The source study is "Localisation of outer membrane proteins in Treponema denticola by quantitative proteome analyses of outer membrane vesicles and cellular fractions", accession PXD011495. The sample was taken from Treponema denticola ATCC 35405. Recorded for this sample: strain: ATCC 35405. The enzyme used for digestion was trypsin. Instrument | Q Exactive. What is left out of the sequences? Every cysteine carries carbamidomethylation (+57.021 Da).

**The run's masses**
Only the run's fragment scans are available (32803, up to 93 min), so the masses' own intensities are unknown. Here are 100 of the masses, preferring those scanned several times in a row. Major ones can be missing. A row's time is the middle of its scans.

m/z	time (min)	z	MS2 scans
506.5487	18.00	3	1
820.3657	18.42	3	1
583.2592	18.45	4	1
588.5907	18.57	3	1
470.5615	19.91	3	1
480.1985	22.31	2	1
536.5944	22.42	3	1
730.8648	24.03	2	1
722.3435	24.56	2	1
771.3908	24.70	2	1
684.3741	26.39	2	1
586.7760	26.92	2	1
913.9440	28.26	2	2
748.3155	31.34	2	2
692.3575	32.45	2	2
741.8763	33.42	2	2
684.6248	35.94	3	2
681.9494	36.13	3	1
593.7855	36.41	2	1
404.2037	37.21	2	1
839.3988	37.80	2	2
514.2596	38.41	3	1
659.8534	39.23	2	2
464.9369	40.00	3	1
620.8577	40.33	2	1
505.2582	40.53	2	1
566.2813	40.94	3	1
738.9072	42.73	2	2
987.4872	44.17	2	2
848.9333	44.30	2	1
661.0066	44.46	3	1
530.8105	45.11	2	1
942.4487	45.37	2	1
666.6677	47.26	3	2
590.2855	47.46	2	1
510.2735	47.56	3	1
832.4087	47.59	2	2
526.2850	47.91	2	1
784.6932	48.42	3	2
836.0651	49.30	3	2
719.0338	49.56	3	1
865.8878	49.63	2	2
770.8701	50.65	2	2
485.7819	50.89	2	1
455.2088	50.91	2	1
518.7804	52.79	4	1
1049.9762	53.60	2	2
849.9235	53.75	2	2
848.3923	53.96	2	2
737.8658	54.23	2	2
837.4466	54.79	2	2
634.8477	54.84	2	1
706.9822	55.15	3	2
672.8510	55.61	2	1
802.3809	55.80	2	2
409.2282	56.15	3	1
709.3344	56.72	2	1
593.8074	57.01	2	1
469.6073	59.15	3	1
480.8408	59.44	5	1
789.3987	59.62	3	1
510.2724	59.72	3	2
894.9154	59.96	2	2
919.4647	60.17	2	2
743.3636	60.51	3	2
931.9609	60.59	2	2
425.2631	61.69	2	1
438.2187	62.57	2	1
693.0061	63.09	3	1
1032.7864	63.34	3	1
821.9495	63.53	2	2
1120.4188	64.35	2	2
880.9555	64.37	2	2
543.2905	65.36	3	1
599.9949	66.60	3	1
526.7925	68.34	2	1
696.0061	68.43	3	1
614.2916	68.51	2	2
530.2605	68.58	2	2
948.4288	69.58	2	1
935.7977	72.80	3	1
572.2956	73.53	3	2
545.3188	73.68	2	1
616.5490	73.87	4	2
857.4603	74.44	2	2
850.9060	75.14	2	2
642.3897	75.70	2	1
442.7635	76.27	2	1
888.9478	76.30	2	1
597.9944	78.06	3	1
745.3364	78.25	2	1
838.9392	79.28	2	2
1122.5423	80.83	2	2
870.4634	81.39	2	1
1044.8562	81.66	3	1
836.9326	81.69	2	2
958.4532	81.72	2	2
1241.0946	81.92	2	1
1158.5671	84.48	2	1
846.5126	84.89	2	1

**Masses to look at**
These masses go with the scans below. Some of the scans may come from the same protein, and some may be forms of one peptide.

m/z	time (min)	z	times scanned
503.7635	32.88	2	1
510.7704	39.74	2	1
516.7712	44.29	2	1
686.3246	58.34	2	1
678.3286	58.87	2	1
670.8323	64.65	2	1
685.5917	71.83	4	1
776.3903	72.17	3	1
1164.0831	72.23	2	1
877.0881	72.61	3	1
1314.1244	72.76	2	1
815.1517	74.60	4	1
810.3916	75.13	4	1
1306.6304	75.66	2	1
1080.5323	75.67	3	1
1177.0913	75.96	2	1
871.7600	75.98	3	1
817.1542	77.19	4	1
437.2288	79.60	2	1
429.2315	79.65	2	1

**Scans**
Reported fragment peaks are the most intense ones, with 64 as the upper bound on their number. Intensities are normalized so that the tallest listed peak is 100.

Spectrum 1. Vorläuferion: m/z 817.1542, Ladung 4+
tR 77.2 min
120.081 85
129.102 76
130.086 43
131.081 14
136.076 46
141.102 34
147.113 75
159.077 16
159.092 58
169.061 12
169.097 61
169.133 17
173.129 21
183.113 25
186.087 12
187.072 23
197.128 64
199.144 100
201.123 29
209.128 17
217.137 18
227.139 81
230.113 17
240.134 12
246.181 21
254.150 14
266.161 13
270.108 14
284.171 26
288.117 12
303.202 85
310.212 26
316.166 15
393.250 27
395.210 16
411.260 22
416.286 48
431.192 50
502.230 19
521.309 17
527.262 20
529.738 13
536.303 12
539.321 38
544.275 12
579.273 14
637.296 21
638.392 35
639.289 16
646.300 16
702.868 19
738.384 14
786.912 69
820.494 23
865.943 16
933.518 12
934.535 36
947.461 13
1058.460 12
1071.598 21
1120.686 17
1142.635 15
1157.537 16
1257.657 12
Fragment assignments: y1 (147.113) | y2 (246.181) | y3 (303.202) | y4 (416.286) | y8 (820.494) | y9 (934.535) | y10 (1071.598) | y10^2 (536.303) | y11 (1142.635) | y12 (1257.657) | y13^2 (702.868) | y14^2 (738.384) | y15^2 (786.912) | y17^2 (865.943) | b2 (227.139) | b4 (527.262) | b7 (947.461) | b11^2 (646.300) | y1-H2O (129.102) | y1-NH3 (130.086) | b2-H2O (209.128) | b3-H2O (395.210) | b11-H2O^2 (637.296) | b21-H2O^2 (1157.537) | a2 (199.144) | internal GT-CO (131.081) | internal AP-CO (141.102) | internal GT (159.077) | internal EG-H2O (169.061) | internal AP (169.097) | internal IS-CO (173.129) | internal IS-H2O (183.113) | internal EG (187.072) | internal IS (201.123) | internal APA (240.134) | internal EGT-H2O (270.108) | internal EGT (288.117) | internal PAF (316.166) | internal PAFD (431.192) | internal PAFDA (502.230) | internal PAFDAH (639.289) | F immonium (120.081) | Y immonium (136.076) | W immonium (159.092)
Candidate: (+26)-LSWNKYEGTEGMISAPAFDAHNGTFVIGVK
Conf.: 90%

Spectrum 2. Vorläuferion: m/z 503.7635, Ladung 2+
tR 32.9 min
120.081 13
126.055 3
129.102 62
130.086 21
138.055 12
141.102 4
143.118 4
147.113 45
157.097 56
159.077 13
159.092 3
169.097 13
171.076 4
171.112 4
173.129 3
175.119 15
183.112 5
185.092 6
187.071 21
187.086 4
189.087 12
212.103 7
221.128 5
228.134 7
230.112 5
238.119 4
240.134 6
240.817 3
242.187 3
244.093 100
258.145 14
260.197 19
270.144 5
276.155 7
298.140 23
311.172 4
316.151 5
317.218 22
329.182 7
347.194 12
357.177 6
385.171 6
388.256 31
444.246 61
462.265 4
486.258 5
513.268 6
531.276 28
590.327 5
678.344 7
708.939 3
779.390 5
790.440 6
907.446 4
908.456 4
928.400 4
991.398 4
Fragment assignments: y1 (147.113) | y2 (276.155) | y3 (347.194) | y4 (444.246) | y5 (531.276) | y6 (678.344) | y7 (779.390) | y9 (907.446) | b2 (157.097) | b3 (228.134) | b4 (329.182) | y1-NH3 (130.086) | y2-H2O (258.145) | y5-H2O (513.268) | b4-H2O (311.172) | a2 (129.102) | internal PA-CO (141.102) | internal PA (169.097) | internal SP (185.092) | internal GAT-H2O (212.103) | internal GAT (230.112) | internal PAE (298.140) | internal SPAE (385.171) | F immonium (120.081)
Candidate: VGATFSPAEK
Conf.: 99%

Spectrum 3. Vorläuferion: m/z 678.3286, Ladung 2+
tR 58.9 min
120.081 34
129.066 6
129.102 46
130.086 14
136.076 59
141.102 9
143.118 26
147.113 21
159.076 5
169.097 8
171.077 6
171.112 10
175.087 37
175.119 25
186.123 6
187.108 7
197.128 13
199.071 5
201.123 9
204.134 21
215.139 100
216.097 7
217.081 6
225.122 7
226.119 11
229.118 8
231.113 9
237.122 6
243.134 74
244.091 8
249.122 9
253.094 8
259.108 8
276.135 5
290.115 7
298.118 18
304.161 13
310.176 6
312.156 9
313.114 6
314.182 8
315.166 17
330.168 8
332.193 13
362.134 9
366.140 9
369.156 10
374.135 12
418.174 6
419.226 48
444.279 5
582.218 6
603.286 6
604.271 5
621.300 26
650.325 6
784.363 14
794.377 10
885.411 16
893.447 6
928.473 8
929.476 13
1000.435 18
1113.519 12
Fragment assignments: y1 (147.113) | y2 (204.134) | y3 (332.193) | y4 (419.226) | y5 (621.300) | y6 (784.363) | y7 (885.411) | y8 (1000.435) | y9 (1113.519) | b2 (243.134) | y1-H2O (129.102) | y1-NH3 (130.086) | y2-H2O (186.123) | y2-NH3 (187.108) | y3-H2O (314.182) | y3-NH3 (315.166) | y5-H2O (603.286) | y5-NH3 (604.271) | b2-H2O (225.122) | a2 (215.139) | internal DT-H2O (199.071) | internal ID-CO (201.123) | internal SQ (216.097) | internal DT (217.081) | internal ID (229.118) | internal W(ox)S (290.115) | internal IDT-H2O (312.156) | internal IDT (330.168) | internal W(ox)SQ (418.174) | internal DTYW(ox) (582.218) | Y immonium (136.076)
Candidate: IEIDTYW(ox)SQGK
Conf.: 90%

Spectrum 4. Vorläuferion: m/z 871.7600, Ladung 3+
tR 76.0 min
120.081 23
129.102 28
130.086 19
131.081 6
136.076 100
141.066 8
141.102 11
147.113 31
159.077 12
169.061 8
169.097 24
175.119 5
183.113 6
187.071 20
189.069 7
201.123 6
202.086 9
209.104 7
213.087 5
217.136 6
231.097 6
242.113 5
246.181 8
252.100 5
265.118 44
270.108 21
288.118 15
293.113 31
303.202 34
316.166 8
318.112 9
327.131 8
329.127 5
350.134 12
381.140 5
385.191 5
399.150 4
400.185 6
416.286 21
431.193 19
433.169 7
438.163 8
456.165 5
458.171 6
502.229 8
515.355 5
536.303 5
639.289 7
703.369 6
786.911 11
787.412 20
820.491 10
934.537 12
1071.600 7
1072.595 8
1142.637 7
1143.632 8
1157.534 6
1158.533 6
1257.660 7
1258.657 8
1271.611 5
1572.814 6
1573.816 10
Fragment assignments: y1 (147.113) | y2 (246.181) | y3 (303.202) | y4 (416.286) | y5 (515.355) | y8 (820.491) | y9 (934.537) | y10 (1071.600) | y10^2 (536.303) | y11 (1142.637) | y12 (1257.660) | y15 (1572.814) | y15^2 (786.911) | b2 (293.113) | b3 (350.134) | y1-H2O (129.102) | y1-NH3 (130.086) | b4-H2O (433.169) | a2 (265.118) | internal GT-CO (131.081) | internal GT-H2O (141.066) | internal AP-CO (141.102) | internal GT (159.077) | internal EG-H2O (169.061) | internal AP (169.097) | internal IS-H2O (183.113) | internal EG (187.071) | internal GM (189.069) | internal IS (201.123) | internal AH (209.104) | internal TE-H2O (213.087) | internal TE (231.097) | internal EGT-H2O (270.108) | internal EGT (288.118) | internal PAF (316.166) | internal EGM (318.112) | internal EGMI (431.193) | internal PAFDA (502.229) | internal PAFDAH (639.289) | F immonium (120.081) | Y immonium (136.076) | y15^2 iso1 (787.412) | y10 iso1 (1072.595) | y11 iso1 (1143.632) | y12 iso1 (1258.657) | y15 iso1 (1573.816)
Candidate: YEGTEGMISAPAFDAHNGTFVIGVK with an M+2 precursor
Conf.: 99%

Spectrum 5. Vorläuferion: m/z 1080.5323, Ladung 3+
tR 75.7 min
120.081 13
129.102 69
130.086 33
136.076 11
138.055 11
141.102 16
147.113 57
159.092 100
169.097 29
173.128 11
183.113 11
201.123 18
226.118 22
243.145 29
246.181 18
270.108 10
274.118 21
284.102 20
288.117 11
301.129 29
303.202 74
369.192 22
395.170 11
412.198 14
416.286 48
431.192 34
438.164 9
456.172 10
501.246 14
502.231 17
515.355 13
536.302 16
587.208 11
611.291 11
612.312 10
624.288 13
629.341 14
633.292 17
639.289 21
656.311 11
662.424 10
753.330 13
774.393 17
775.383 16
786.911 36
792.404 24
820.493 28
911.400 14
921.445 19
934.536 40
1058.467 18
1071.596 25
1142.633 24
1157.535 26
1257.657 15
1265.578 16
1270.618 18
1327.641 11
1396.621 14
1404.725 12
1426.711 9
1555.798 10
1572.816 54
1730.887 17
Against scan 1, this peptide measures about 26.01 Da lighter. Shared peaks include that scan's y4, y8, y9, y10, y10^2, y11, y12 and y15^2. Shifted by that mass, divided by the ion's charge: that scan's b2 to 201.123, b4 to 501.246, b7 to 921.445, b11^2 to 633.292.
Fragment assignments: y1 (147.113) | y2 (246.181) | y3 (303.202) | y4 (416.286) | y5 (515.355) | y6 (662.424) | y8 (820.493) | y9 (934.536) | y10 (1071.596) | y10^2 (536.302) | y11 (1142.633) | y12 (1257.657) | y13 (1404.725) | y15 (1572.816) | y15^2 (786.911) | y17 (1730.887) | b2 (201.123) | b4 (501.246) | b5 (629.341) | b6 (792.404) | b7 (921.445) | b11 (1265.578) | b11^2 (633.292) | b12 (1396.621) | y1-H2O (129.102) | y1-NH3 (130.086) | y15-NH3 (1555.798) | b2-H2O (183.113) | b3-H2O (369.192) | b5-NH3 (612.312) | b6-H2O (774.393) | b6-NH3 (775.383) | b11-H2O^2 (624.288) | a2 (173.128) | internal AP-CO (141.102) | internal AP (169.097) | internal NK (243.145) | internal EGT-H2O (270.108) | internal SW (274.118) | internal EGT (288.117) | internal WN (301.129) | internal EGMI (431.192) | internal PAFDA (502.231) | internal PAFDAH (639.289) | F immonium (120.081) | Y immonium (136.076) | W immonium (159.092)
Candidate: LSWNKYEGTEGMISAPAFDAHNGTFVIGVK
Conf.: 99%

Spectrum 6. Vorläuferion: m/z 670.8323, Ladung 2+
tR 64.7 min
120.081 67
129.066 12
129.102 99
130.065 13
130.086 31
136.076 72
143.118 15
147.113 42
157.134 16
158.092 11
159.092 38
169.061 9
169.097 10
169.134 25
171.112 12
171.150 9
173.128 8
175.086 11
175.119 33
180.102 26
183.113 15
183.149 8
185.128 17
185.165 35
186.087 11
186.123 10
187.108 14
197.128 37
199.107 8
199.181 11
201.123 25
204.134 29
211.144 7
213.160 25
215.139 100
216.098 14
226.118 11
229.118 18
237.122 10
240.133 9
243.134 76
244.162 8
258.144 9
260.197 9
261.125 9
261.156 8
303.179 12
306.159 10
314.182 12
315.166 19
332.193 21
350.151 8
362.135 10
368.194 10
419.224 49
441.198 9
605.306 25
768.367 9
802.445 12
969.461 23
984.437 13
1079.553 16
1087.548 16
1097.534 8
Fragment assignments: y1 (147.113) | y2 (204.134) | y3 (332.193) | y4 (419.224) | y5 (605.306) | y6 (768.367) | y8 (984.437) | y9 (1097.534) | b2 (243.134) | y1-H2O (129.102) | y1-NH3 (130.086) | y2-H2O (186.123) | y2-NH3 (187.108) | y3-H2O (314.182) | y3-NH3 (315.166) | a2 (215.139) | Y immonium (136.076) | W immonium (159.092)
Candidate: IEIDTYWSQGK with an M+1 precursor
Conf.: 99%

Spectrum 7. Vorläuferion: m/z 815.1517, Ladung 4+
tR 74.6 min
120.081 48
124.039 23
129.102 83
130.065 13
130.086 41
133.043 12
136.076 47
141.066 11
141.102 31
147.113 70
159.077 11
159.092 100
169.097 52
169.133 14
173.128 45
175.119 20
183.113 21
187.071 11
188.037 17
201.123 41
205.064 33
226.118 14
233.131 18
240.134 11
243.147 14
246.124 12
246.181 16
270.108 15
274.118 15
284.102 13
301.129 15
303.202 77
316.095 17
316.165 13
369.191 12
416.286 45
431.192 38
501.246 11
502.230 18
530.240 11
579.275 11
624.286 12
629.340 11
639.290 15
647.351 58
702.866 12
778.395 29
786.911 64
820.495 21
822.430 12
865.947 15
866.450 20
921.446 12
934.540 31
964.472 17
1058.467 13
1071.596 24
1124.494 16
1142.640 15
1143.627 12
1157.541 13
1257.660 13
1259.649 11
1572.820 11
Fragment assignments: y1 (147.113) | y2 (246.181) | y3 (303.202) | y4 (416.286) | y8 (820.495) | y9 (934.540) | y10 (1071.596) | y11 (1142.640) | y12 (1257.660) | y13^2 (702.866) | y15 (1572.820) | y15^2 (786.911) | y16^2 (822.430) | y17^2 (865.947) | b2 (201.123) | b4 (501.246) | b5 (629.340) | b7 (921.446) | y1-H2O (129.102) | y1-NH3 (130.086) | y15-NH3^2 (778.395) | b2-H2O (183.113) | b3-H2O (369.191) | b11-H2O^2 (624.286) | a2 (173.128) | internal GT-H2O (141.066) | internal AP-CO (141.102) | internal GT (159.077) | internal AP (169.097) | internal EG (187.071) | internal GM(ox) (205.064) | internal APA (240.134) | internal NK (243.147) | internal SW-CO (246.124) | internal SW (274.118) | internal WN (301.129) | internal PAF (316.165) | internal PAFD (431.192) | internal PAFDA (502.230) | internal PAFDAH (639.290) | F immonium (120.081) | Y immonium (136.076) | W immonium (159.092) | y17^2 iso1 (866.450)
Candidate: LSWNKYEGTEGM(ox)ISAPAFDAHNGTFVIGVK with an M+2 precursor
Conf.: 99%

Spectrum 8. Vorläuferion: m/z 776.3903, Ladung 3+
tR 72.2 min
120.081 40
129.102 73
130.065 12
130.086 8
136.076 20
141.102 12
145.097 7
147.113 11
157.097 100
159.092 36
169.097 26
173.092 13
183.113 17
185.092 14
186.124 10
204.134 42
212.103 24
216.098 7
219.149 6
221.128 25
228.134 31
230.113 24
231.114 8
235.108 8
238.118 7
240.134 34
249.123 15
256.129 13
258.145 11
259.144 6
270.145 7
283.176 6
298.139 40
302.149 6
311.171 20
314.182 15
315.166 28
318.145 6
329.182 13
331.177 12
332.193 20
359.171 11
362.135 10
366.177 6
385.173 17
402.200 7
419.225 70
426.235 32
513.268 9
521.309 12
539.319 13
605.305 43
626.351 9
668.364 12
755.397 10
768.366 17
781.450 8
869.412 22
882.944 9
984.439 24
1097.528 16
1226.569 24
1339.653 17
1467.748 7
Against scan 2, this peptide measures about 1320.64 Da heavier. The peaks in common include scan 2's b2, b3, b4 and y1.
Fragment assignments: y1 (147.113) | y2 (204.134) | y3 (332.193) | y4 (419.225) | y5 (605.305) | y6 (768.366) | y7 (869.412) | y8 (984.439) | y9 (1097.528) | y10 (1226.569) | y11 (1339.653) | y12 (1467.748) | y15^2 (882.944) | b2 (157.097) | b3 (228.134) | b4 (329.182) | y1-NH3 (130.086) | y2-H2O (186.124) | y3-H2O (314.182) | y3-NH3 (315.166) | y4-NH3 (402.200) | b4-H2O (311.171) | a2 (129.102) | internal PA-CO (141.102) | internal AT-CO (145.097) | internal PA (169.097) | internal AT (173.092) | internal SP (185.092) | internal GAT-H2O (212.103) | internal SQ (216.098) | internal TF-CO (221.128) | internal GAT (230.113) | internal TF-H2O (231.114) | internal FS (235.108) | internal SPA-H2O (238.118) | internal EK-H2O (240.134) | internal TF (249.123) | internal SPA (256.129) | internal EK (258.145) | internal PAE (298.139) | internal SPAE (385.173) | internal PAEK (426.235) | internal PAEKI (539.319) | internal PAEKIE (668.364) | F immonium (120.081) | Y immonium (136.076) | W immonium (159.092)
Candidate: VGATFSPAEKIEIDTYWSQGK
Conf.: 99%

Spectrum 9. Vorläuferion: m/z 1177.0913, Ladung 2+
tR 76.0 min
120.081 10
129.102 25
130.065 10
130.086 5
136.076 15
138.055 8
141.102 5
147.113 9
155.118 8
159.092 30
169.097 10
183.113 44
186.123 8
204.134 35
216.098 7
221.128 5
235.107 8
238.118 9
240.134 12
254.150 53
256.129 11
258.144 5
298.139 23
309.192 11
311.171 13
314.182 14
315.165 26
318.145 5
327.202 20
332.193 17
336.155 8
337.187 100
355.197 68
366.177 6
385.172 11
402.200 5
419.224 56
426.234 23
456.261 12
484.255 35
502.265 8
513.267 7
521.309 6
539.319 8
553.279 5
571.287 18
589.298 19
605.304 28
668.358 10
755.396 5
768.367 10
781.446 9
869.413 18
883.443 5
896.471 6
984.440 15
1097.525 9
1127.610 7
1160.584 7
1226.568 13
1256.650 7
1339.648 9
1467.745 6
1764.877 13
Compared with scan 8, the neutral mass is about 26.02 Da heavier. Recurring here: that scan's y5, y6, y7, y8, y9, y10, y11 and y12. Shifted by that mass: that scan's b2 to 183.113, b3 to 254.150, b4 to 355.197.
Fragment assignments: y1 (147.113) | y2 (204.134) | y3 (332.193) | y4 (419.224) | y5 (605.304) | y6 (768.367) | y7 (869.413) | y8 (984.440) | y9 (1097.525) | y10 (1226.568) | y11 (1339.648) | y12 (1467.745) | y15 (1764.877) | b2 (183.113) | b3 (254.150) | b4 (355.197) | b5 (502.265) | b6 (589.298) | b11 (1127.610) | b12 (1256.650) | y1-H2O (129.102) | y1-NH3 (130.086) | y2-H2O (186.123) | y3-H2O (314.182) | y3-NH3 (315.165) | y4-NH3 (402.200) | b4-H2O (337.187) | b5-H2O (484.255) | b6-H2O (571.287) | a2 (155.118) | a4 (327.202) | internal PA-CO (141.102) | internal PA (169.097) | internal SQ (216.098) | internal FS (235.107) | internal SPA-H2O (238.118) | internal EK-H2O (240.134) | internal SPA (256.129) | internal EK (258.144) | internal PAE (298.139) | internal TFS-H2O (318.145) | internal TFS (336.155) | internal SPAE (385.172) | internal PAEK (426.234) | internal PAEKI (539.319) | internal PAEKIE (668.358) | F immonium (120.081) | Y immonium (136.076) | W immonium (159.092)
Candidate: (+26)-VGATFSPAEKIEIDTYWSQGK
Conf.: 90%

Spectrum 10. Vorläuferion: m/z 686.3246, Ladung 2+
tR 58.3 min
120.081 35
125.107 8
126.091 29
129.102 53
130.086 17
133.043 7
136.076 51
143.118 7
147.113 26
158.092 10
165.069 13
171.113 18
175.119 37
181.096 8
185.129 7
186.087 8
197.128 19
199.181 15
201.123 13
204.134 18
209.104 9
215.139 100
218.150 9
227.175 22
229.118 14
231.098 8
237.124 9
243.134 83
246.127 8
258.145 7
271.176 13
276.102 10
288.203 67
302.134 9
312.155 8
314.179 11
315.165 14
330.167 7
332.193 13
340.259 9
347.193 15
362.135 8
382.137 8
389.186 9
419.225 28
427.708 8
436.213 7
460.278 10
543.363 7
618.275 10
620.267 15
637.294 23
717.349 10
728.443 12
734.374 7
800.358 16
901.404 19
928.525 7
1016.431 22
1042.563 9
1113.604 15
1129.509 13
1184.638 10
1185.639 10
Relative to scan 3, this peptide measures about 15.99 Da heavier. Shared peaks include that scan's b2, y1, y2, y3 and y4. Moved by the same mass: that scan's y5 to 637.294, y6 to 800.358, y7 to 901.404, y8 to 1016.431, y9 to 1129.509.
Fragment assignments: y1 (147.113) | y2 (204.134) | y3 (332.193) | y4 (419.225) | y5 (637.294) | y6 (800.358) | y7 (901.404) | y8 (1016.431) | y9 (1129.509) | b2 (243.134) | y1-H2O (129.102) | y1-NH3 (130.086) | y3-NH3 (315.165) | y5-NH3 (620.267) | b6-H2O (717.349) | a2 (215.139) | internal QG-CO (158.092) | internal QG (186.087) | internal ID-CO (201.123) | internal ID (229.118) | internal IDT-H2O (312.155) | internal IDT (330.167) | internal YW(diox) (382.137) | Y immonium (136.076)
Candidate: IEIDTYW(diox)SQGK
Conf.: 90%

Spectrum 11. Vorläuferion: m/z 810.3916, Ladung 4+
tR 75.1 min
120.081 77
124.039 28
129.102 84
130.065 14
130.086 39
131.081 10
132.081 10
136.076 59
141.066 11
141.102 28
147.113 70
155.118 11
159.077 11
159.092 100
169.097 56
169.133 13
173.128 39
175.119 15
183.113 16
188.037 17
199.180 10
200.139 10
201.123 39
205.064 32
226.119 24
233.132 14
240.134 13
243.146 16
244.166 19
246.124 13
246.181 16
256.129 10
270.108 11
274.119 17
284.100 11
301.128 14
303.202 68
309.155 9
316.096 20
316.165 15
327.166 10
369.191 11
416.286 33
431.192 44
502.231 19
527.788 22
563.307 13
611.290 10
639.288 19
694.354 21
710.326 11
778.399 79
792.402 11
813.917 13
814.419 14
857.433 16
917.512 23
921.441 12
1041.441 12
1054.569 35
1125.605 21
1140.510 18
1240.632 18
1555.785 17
Relative to scan 5, the neutral mass is about 1.04 Da lighter. Recurring here: scan 5's b2, b6, b7, y1, y2, y3 and y4.
Fragment assignments: y1 (147.113) | y2 (246.181) | y3 (303.202) | y4 (416.286) | y9 (917.512) | y10 (1054.569) | y10^2 (527.788) | y11 (1125.605) | y11^2 (563.307) | y12 (1240.632) | y13^2 (694.354) | y15 (1555.785) | y15^2 (778.399) | y16^2 (813.917) | y17^2 (857.433) | b2 (201.123) | b6 (792.402) | b7 (921.441) | y1-H2O (129.102) | y1-NH3 (130.086) | b2-H2O (183.113) | b3-H2O (369.191) | a2 (173.128) | internal GT-CO (131.081) | internal GT-H2O (141.066) | internal AP-CO (141.102) | internal GT (159.077) | internal AP (169.097) | internal GM(ox) (205.064) | internal APA (240.134) | internal NK (243.146) | internal SW-CO (246.124) | internal SAP (256.129) | internal SW (274.119) | internal WN (301.128) | internal PAF (316.165) | internal SAPA (327.166) | internal PAFD (431.192) | internal PAFDA (502.231) | internal PAFDAH (639.288) | F immonium (120.081) | Y immonium (136.076) | W immonium (159.092) | y16^2 iso1 (814.419)
Candidate: LSWNKYEGTEGM(ox)ISAPAFDAHN(-nh3)GTFVIGVK
Conf.: 70%

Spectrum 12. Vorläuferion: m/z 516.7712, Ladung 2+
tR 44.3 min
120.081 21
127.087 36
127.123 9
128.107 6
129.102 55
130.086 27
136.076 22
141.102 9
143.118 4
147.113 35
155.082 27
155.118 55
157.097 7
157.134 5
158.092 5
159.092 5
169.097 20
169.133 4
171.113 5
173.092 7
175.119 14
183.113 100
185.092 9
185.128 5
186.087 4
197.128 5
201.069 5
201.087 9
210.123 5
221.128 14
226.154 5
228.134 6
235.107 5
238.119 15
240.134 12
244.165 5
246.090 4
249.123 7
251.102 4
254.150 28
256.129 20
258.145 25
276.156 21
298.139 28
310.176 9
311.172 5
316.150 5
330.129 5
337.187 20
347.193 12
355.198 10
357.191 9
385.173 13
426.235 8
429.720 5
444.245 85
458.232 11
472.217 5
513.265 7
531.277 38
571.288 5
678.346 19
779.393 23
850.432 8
Compared with scan 2, the neutral mass is about 26.02 Da heavier. Shared peaks include scan 2's y1, y2, y3, y4, y5, y6 and y7. Shifted by that mass: scan 2's b2 to 183.113, b3 to 254.150, b4 to 355.198.
Fragment assignments: y1 (147.113) | y2 (276.156) | y3 (347.193) | y4 (444.245) | y5 (531.277) | y6 (678.346) | y7 (779.393) | y8 (850.432) | b2 (183.113) | b3 (254.150) | b4 (355.198) | y1-H2O (129.102) | y1-NH3 (130.086) | y2-H2O (258.145) | y4-H2O (426.235) | y5-H2O (513.265) | b4-H2O (337.187) | b6-H2O (571.288) | a2 (155.118) | a3 (226.154) | internal PA-CO (141.102) | internal AT-H2O (155.082) | internal SP-CO (157.097) | internal PA (169.097) | internal AT (173.092) | internal SP (185.092) | internal AE (201.087) | internal TF-CO (221.128) | internal FS (235.107) | internal SPA-H2O (238.119) | internal TF (249.123) | internal SPA (256.129) | internal PAE (298.139) | internal SPAE (385.173) | F immonium (120.081)
Candidate: (+26)-VGATFSPAEK
Conf.: 90%

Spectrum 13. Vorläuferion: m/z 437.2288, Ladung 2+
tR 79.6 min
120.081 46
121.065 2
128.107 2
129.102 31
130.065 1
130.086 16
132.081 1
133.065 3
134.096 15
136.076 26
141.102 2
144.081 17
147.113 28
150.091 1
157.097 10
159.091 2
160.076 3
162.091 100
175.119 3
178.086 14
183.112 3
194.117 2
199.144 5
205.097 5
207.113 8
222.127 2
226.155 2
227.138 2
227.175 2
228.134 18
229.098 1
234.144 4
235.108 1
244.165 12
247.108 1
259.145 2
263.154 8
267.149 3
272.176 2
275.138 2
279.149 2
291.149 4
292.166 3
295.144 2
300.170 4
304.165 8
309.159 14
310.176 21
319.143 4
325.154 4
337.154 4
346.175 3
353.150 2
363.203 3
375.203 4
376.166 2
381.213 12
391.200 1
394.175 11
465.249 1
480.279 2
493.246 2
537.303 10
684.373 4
Fragment assignments: y1 (147.113) | y2 (310.176) | y3 (381.213) | y4 (480.279) | y5 (537.303) | y6 (684.373) | b2 (337.154) | b3 (394.175) | b4 (493.246) | y1-H2O (129.102) | y1-NH3 (130.086) | y2-H2O (292.166) | y3-H2O (363.203) | b2-H2O (319.143) | b3-H2O (376.166) | a1 (162.091) | a2 (309.159) | a4 (465.249) | internal GV (157.097) | internal FG (205.097) | internal AY-CO (207.113) | internal GVA (228.134) | internal AY (235.108) | internal FGV (304.165) | internal FGVA (375.203) | internal GVAY (391.200) | F immonium (120.081) | Y immonium (136.076)
Candidate: (ac)-FFGVAYK
Conf.: 90%

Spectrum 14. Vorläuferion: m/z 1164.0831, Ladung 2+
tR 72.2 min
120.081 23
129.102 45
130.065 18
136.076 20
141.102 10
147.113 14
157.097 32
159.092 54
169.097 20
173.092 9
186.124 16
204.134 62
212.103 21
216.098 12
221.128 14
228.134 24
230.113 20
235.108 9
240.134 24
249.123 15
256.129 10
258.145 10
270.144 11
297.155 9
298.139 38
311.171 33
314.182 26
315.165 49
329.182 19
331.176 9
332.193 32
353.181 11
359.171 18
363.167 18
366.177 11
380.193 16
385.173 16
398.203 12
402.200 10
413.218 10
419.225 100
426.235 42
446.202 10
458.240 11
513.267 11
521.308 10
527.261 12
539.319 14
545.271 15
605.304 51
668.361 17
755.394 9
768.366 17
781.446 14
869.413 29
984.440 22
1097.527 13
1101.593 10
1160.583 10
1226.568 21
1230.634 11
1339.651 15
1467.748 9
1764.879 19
The same neutral mass as scan 8, at another charge and at about the same time. Recurring here: scan 8's y5, y6, y7, y8, y9, y10, y11 and y12.
Fragment assignments: y1 (147.113) | y2 (204.134) | y3 (332.193) | y4 (419.225) | y5 (605.304) | y6 (768.366) | y7 (869.413) | y8 (984.440) | y9 (1097.527) | y10 (1226.568) | y11 (1339.651) | y12 (1467.748) | y15 (1764.879) | b2 (157.097) | b3 (228.134) | b4 (329.182) | b11 (1101.593) | b12 (1230.634) | y2-H2O (186.124) | y3-H2O (314.182) | y3-NH3 (315.165) | y4-NH3 (402.200) | b4-H2O (311.171) | b5-H2O (458.240) | b6-H2O (545.271) | a2 (129.102) | internal PA-CO (141.102) | internal PA (169.097) | internal AT (173.092) | internal GAT-H2O (212.103) | internal SQ (216.098) | internal TF-CO (221.128) | internal GAT (230.113) | internal FS (235.108) | internal EK-H2O (240.134) | internal TF (249.123) | internal SPA (256.129) | internal EK (258.145) | internal PAE (298.139) | internal SPAE (385.173) | internal PAEK (426.235) | internal PAEKI (539.319) | internal PAEKIE (668.361) | F immonium (120.081) | Y immonium (136.076) | W immonium (159.092)
Candidate: VGATFSPAEKIEIDTYWSQGK
Conf.: 99%

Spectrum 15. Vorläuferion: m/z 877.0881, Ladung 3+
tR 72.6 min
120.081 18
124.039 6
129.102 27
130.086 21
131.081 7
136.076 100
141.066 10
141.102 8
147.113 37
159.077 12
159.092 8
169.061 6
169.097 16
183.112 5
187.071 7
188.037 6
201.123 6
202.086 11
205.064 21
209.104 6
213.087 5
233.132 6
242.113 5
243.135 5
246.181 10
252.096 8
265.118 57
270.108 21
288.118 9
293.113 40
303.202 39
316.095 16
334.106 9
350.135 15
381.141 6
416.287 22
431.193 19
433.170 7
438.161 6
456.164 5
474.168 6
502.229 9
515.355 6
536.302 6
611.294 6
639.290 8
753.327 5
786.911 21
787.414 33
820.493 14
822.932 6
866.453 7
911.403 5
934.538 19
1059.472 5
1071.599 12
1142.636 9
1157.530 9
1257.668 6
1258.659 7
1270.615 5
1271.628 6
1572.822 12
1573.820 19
Fragment assignments: y1 (147.113) | y2 (246.181) | y3 (303.202) | y4 (416.287) | y5 (515.355) | y8 (820.493) | y9 (934.538) | y10 (1071.599) | y10^2 (536.302) | y11 (1142.636) | y12 (1257.668) | y15 (1572.822) | y15^2 (786.911) | b2 (293.113) | b3 (350.135) | y1-H2O (129.102) | y1-NH3 (130.086) | b4-H2O (433.170) | a2 (265.118) | internal GT-CO (131.081) | internal GT-H2O (141.066) | internal AP-CO (141.102) | internal GT (159.077) | internal EG-H2O (169.061) | internal AP (169.097) | internal IS-H2O (183.112) | internal EG (187.071) | internal IS (201.123) | internal GM(ox) (205.064) | internal AH (209.104) | internal EGT-H2O (270.108) | internal EGT (288.118) | internal EGM(ox)-H2O (316.095) | internal EGM(ox) (334.106) | internal PAFD (431.193) | internal PAFDA (502.229) | internal PAFDAH (639.290) | F immonium (120.081) | Y immonium (136.076) | y15^2 iso1 (787.414) | y15 iso1 (1573.820)
Candidate: YEGTEGM(ox)ISAPAFDAHNGTFVIGVK with an M+2 precursor
Conf.: 99%

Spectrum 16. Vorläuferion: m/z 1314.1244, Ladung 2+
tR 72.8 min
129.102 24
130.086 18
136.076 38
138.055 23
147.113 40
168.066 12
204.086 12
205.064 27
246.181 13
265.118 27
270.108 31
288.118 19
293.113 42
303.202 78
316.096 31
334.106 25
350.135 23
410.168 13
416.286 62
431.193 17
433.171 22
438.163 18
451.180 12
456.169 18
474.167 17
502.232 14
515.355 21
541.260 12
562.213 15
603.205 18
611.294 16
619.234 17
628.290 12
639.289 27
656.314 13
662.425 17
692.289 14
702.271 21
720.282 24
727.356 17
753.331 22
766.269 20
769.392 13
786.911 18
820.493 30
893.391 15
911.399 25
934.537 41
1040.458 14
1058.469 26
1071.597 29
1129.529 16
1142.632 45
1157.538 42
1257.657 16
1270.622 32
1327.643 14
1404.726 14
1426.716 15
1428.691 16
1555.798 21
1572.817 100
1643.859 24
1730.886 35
Against scan 5, this peptide measures about 612.34 Da lighter. Recurring here: that scan's y9, y10, y11, y12, y13, y15, y15^2 and y17.
Fragment assignments: y1 (147.113) | y2 (246.181) | y3 (303.202) | y4 (416.286) | y5 (515.355) | y6 (662.425) | y8 (820.493) | y9 (934.537) | y10 (1071.597) | y11 (1142.632) | y12 (1257.657) | y13 (1404.726) | y15 (1572.817) | y15^2 (786.911) | y16 (1643.859) | y17 (1730.886) | b2 (293.113) | b3 (350.135) | b4 (451.180) | y1-H2O (129.102) | y1-NH3 (130.086) | y15-NH3 (1555.798) | b4-H2O (433.171) | b5-H2O (562.213) | b6-H2O (619.234) | b7-CH4SO (720.282) | b7-H2O (766.269) | a2 (265.118) | internal GM(ox) (205.064) | internal EGT-H2O (270.108) | internal EGT (288.118) | internal EGM(ox)-H2O (316.096) | internal EGM(ox) (334.106) | internal PAFD (431.193) | internal PAFDA (502.232) | internal PAFDAH (639.289) | Y immonium (136.076)
Candidate: YEGTEGM(ox)ISAPAFDAHNGTFVIGVK
Conf.: 99%

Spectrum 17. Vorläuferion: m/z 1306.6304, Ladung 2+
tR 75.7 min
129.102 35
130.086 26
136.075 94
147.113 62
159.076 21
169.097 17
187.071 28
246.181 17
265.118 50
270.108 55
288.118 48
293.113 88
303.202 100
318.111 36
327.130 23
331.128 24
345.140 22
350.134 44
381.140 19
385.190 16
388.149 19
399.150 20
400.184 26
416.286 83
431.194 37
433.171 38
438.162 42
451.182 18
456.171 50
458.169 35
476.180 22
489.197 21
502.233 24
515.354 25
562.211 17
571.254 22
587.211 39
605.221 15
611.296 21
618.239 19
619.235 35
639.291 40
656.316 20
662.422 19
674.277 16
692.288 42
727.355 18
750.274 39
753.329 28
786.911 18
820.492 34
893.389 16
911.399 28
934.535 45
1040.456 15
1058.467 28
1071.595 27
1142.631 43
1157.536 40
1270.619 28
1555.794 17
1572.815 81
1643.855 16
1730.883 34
Fragment assignments: y1 (147.113) | y2 (246.181) | y3 (303.202) | y4 (416.286) | y5 (515.354) | y6 (662.422) | y8 (820.492) | y9 (934.535) | y10 (1071.595) | y11 (1142.631) | y15 (1572.815) | y15^2 (786.911) | y16 (1643.855) | y17 (1730.883) | b2 (293.113) | b3 (350.134) | b4 (451.182) | y1-H2O (129.102) | y1-NH3 (130.086) | y15-NH3 (1555.794) | b4-H2O (433.171) | b5-H2O (562.211) | b6-H2O (619.235) | b7-H2O (750.274) | a2 (265.118) | internal GT (159.076) | internal AP (169.097) | internal EG (187.071) | internal EGT-H2O (270.108) | internal EGT (288.118) | internal EGM (318.111) | internal GTEG (345.140) | internal EGMI (431.194) | internal PAFDA (502.233) | internal PAFDAH (639.291) | Y immonium (136.075)
Candidate: YEGTEGMISAPAFDAHNGTFVIGVK with an M+1 precursor
Conf.: 99%

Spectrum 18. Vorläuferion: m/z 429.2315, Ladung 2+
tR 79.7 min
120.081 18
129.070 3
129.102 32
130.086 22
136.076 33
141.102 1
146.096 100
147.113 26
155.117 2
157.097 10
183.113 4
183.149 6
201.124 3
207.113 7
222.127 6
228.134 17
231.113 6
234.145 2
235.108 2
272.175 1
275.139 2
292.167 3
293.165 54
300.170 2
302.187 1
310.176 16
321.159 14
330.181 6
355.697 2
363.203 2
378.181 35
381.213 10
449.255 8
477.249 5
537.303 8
Against scan 13, this peptide measures about 15.99 Da lighter. The peaks in common include scan 13's y1, y2, y3 and y5. Shifted by that mass: that scan's b2 to 321.159, b3 to 378.181, b4 to 477.249.
Fragment assignments: y1 (147.113) | y2 (310.176) | y3 (381.213) | y5 (537.303) | b2 (321.159) | b3 (378.181) | b4 (477.249) | y1-H2O (129.102) | y1-NH3 (130.086) | y2-H2O (292.167) | y3-H2O (363.203) | a1 (146.096) | a2 (293.165) | a4 (449.255) | internal GV (157.097) | internal AY-CO (207.113) | internal GVA (228.134) | internal AY (235.108) | F immonium (120.081) | Y immonium (136.076)
Candidate: (+26)-FFGVAYK
Conf.: 90%

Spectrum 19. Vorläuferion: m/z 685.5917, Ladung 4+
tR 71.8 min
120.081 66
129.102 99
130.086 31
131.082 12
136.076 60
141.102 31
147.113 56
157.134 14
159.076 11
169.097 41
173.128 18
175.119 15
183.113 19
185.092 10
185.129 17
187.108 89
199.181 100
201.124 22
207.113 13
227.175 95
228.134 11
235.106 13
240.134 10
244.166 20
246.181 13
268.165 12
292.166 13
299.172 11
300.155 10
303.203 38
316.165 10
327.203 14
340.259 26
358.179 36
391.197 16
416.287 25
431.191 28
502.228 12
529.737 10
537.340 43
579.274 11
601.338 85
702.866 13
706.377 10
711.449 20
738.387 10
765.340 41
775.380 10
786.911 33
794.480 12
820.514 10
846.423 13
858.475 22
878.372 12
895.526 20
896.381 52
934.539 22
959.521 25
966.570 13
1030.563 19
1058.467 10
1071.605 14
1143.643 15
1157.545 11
Compared with scan 5, the neutral mass is about 500.24 Da lighter. Recurring here: that scan's y1, y2, y3, y4, y9, y10 and y15^2. Shifted by that mass: scan 5's b6 to 292.166 (b2 here), b11 to 765.340 (b7 here), b12 to 896.381 (b8 here).
Fragment assignments: y1 (147.113) | y2 (246.181) | y3 (303.203) | y4 (416.287) | y9 (934.539) | y10 (1071.605) | y13^2 (702.866) | y14^2 (738.387) | y15^2 (786.911) | b2 (292.166) | b5 (579.274) | b7 (765.340) | b8 (896.381) | y1-H2O (129.102) | y1-NH3 (130.086) | b8-H2O (878.372) | internal APA (240.134) | internal PAF (316.165) | internal PAFD (431.191) | internal PAFDA (502.228) | F immonium (120.081) | Y immonium (136.076)
Candidate: KYEGTEGMISAPAFDAHNGTFVIGVK
Conf.: 99%

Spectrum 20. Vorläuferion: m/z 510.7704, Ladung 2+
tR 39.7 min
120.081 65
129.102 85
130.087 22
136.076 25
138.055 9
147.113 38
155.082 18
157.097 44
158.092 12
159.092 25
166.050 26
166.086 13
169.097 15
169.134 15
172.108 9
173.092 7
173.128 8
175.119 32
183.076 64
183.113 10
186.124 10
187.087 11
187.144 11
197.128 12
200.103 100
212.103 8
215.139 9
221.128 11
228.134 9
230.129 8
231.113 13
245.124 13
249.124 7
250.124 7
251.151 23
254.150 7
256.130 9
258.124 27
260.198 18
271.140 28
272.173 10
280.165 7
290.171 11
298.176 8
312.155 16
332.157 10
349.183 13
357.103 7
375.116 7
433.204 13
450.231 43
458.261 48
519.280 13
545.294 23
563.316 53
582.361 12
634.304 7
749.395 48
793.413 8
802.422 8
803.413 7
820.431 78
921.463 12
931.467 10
Compared with scan 2, this peptide measures about 14.01 Da heavier. The peaks in common include scan 2's b2, b3 and y1. Moved by the same mass: that scan's y2 to 290.171, y4 to 458.261, y5 to 545.294, y7 to 793.413, y9 to 921.463.
Fragment assignments: y1 (147.113) | y2 (290.171) | y4 (458.261) | y5 (545.294) | y7 (793.413) | y9 (921.463) | b2 (157.097) | b3 (228.134) | y1-NH3 (130.087) | a2 (129.102) | internal SPA (256.130) | internal PAE(me) (312.155) | F immonium (120.081)
Candidate: VGATFSPAE(me)K
Conf.: 90%
Probable co-eluting peptide: AQAWLTSSR (2+), giving y1 (175.119) | b2 (200.103) | b3 (271.140) | y3 (349.183) | y4 (450.231) | y5 (563.316) | y6 (749.395) | y7 (820.431)

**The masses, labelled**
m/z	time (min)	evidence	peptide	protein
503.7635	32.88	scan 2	VGATFSPAEK	Major outer sheath protein (F7IWF6)
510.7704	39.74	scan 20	VGATFSPAE(me)K	Major outer sheath protein (F7IWF6)
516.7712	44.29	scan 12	(+26)-VGATFSPAEK	Major outer sheath protein (F7IWF6)
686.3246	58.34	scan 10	IEIDTYW(diox)SQGK	Major outer sheath protein (F7IWF6)
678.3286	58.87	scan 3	IEIDTYW(ox)SQGK	Major outer sheath protein (F7IWF6)
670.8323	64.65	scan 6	IEIDTYWSQGK with an M+1 precursor	Major outer sheath protein (F7IWF6)
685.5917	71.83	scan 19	KYEGTEGMISAPAFDAHNGTFVIGVK	Major outer sheath protein (F7IWF6)
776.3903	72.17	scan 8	VGATFSPAEKIEIDTYWSQGK	Major outer sheath protein (F7IWF6)
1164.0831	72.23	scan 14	VGATFSPAEKIEIDTYWSQGK	Major outer sheath protein (F7IWF6)
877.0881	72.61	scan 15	YEGTEGM(ox)ISAPAFDAHNGTFVIGVK with an M+2 precursor	Major outer sheath protein (F7IWF6)
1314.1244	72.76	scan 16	YEGTEGM(ox)ISAPAFDAHNGTFVIGVK	Major outer sheath protein (F7IWF6)
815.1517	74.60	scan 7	LSWNKYEGTEGM(ox)ISAPAFDAHNGTFVIGVK with an M+2 precursor	Major outer sheath protein (F7IWF6)
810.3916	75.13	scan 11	LSWNKYEGTEGM(ox)ISAPAFDAHN(-nh3)GTFVIGVK (uncertain)	Major outer sheath protein (F7IWF6), if the peptide is right
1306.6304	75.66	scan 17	YEGTEGMISAPAFDAHNGTFVIGVK with an M+1 precursor	Major outer sheath protein (F7IWF6)
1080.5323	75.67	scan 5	LSWNKYEGTEGMISAPAFDAHNGTFVIGVK	Major outer sheath protein (F7IWF6)
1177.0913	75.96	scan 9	(+26)-VGATFSPAEKIEIDTYWSQGK	Major outer sheath protein (F7IWF6)
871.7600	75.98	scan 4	YEGTEGMISAPAFDAHNGTFVIGVK with an M+2 precursor	Major outer sheath protein (F7IWF6)
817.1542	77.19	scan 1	(+26)-LSWNKYEGTEGMISAPAFDAHNGTFVIGVK	Major outer sheath protein (F7IWF6)
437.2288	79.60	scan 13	(ac)-FFGVAYK	Major outer sheath protein (F7IWF6)
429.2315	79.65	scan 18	(+26)-FFGVAYK	Major outer sheath protein (F7IWF6)

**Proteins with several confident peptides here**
- Scans 1, 2, 3, 4, 5, 6, 7, 8, 9, 10, 12, 13, 14, 15, 16, 17, 18, 19 and 20: 7 peptides of Major outer sheath protein (TDE_0405, F7IWF6). These scans cover residues 483-540 of its 543 residues. Scan 11 may belong here too.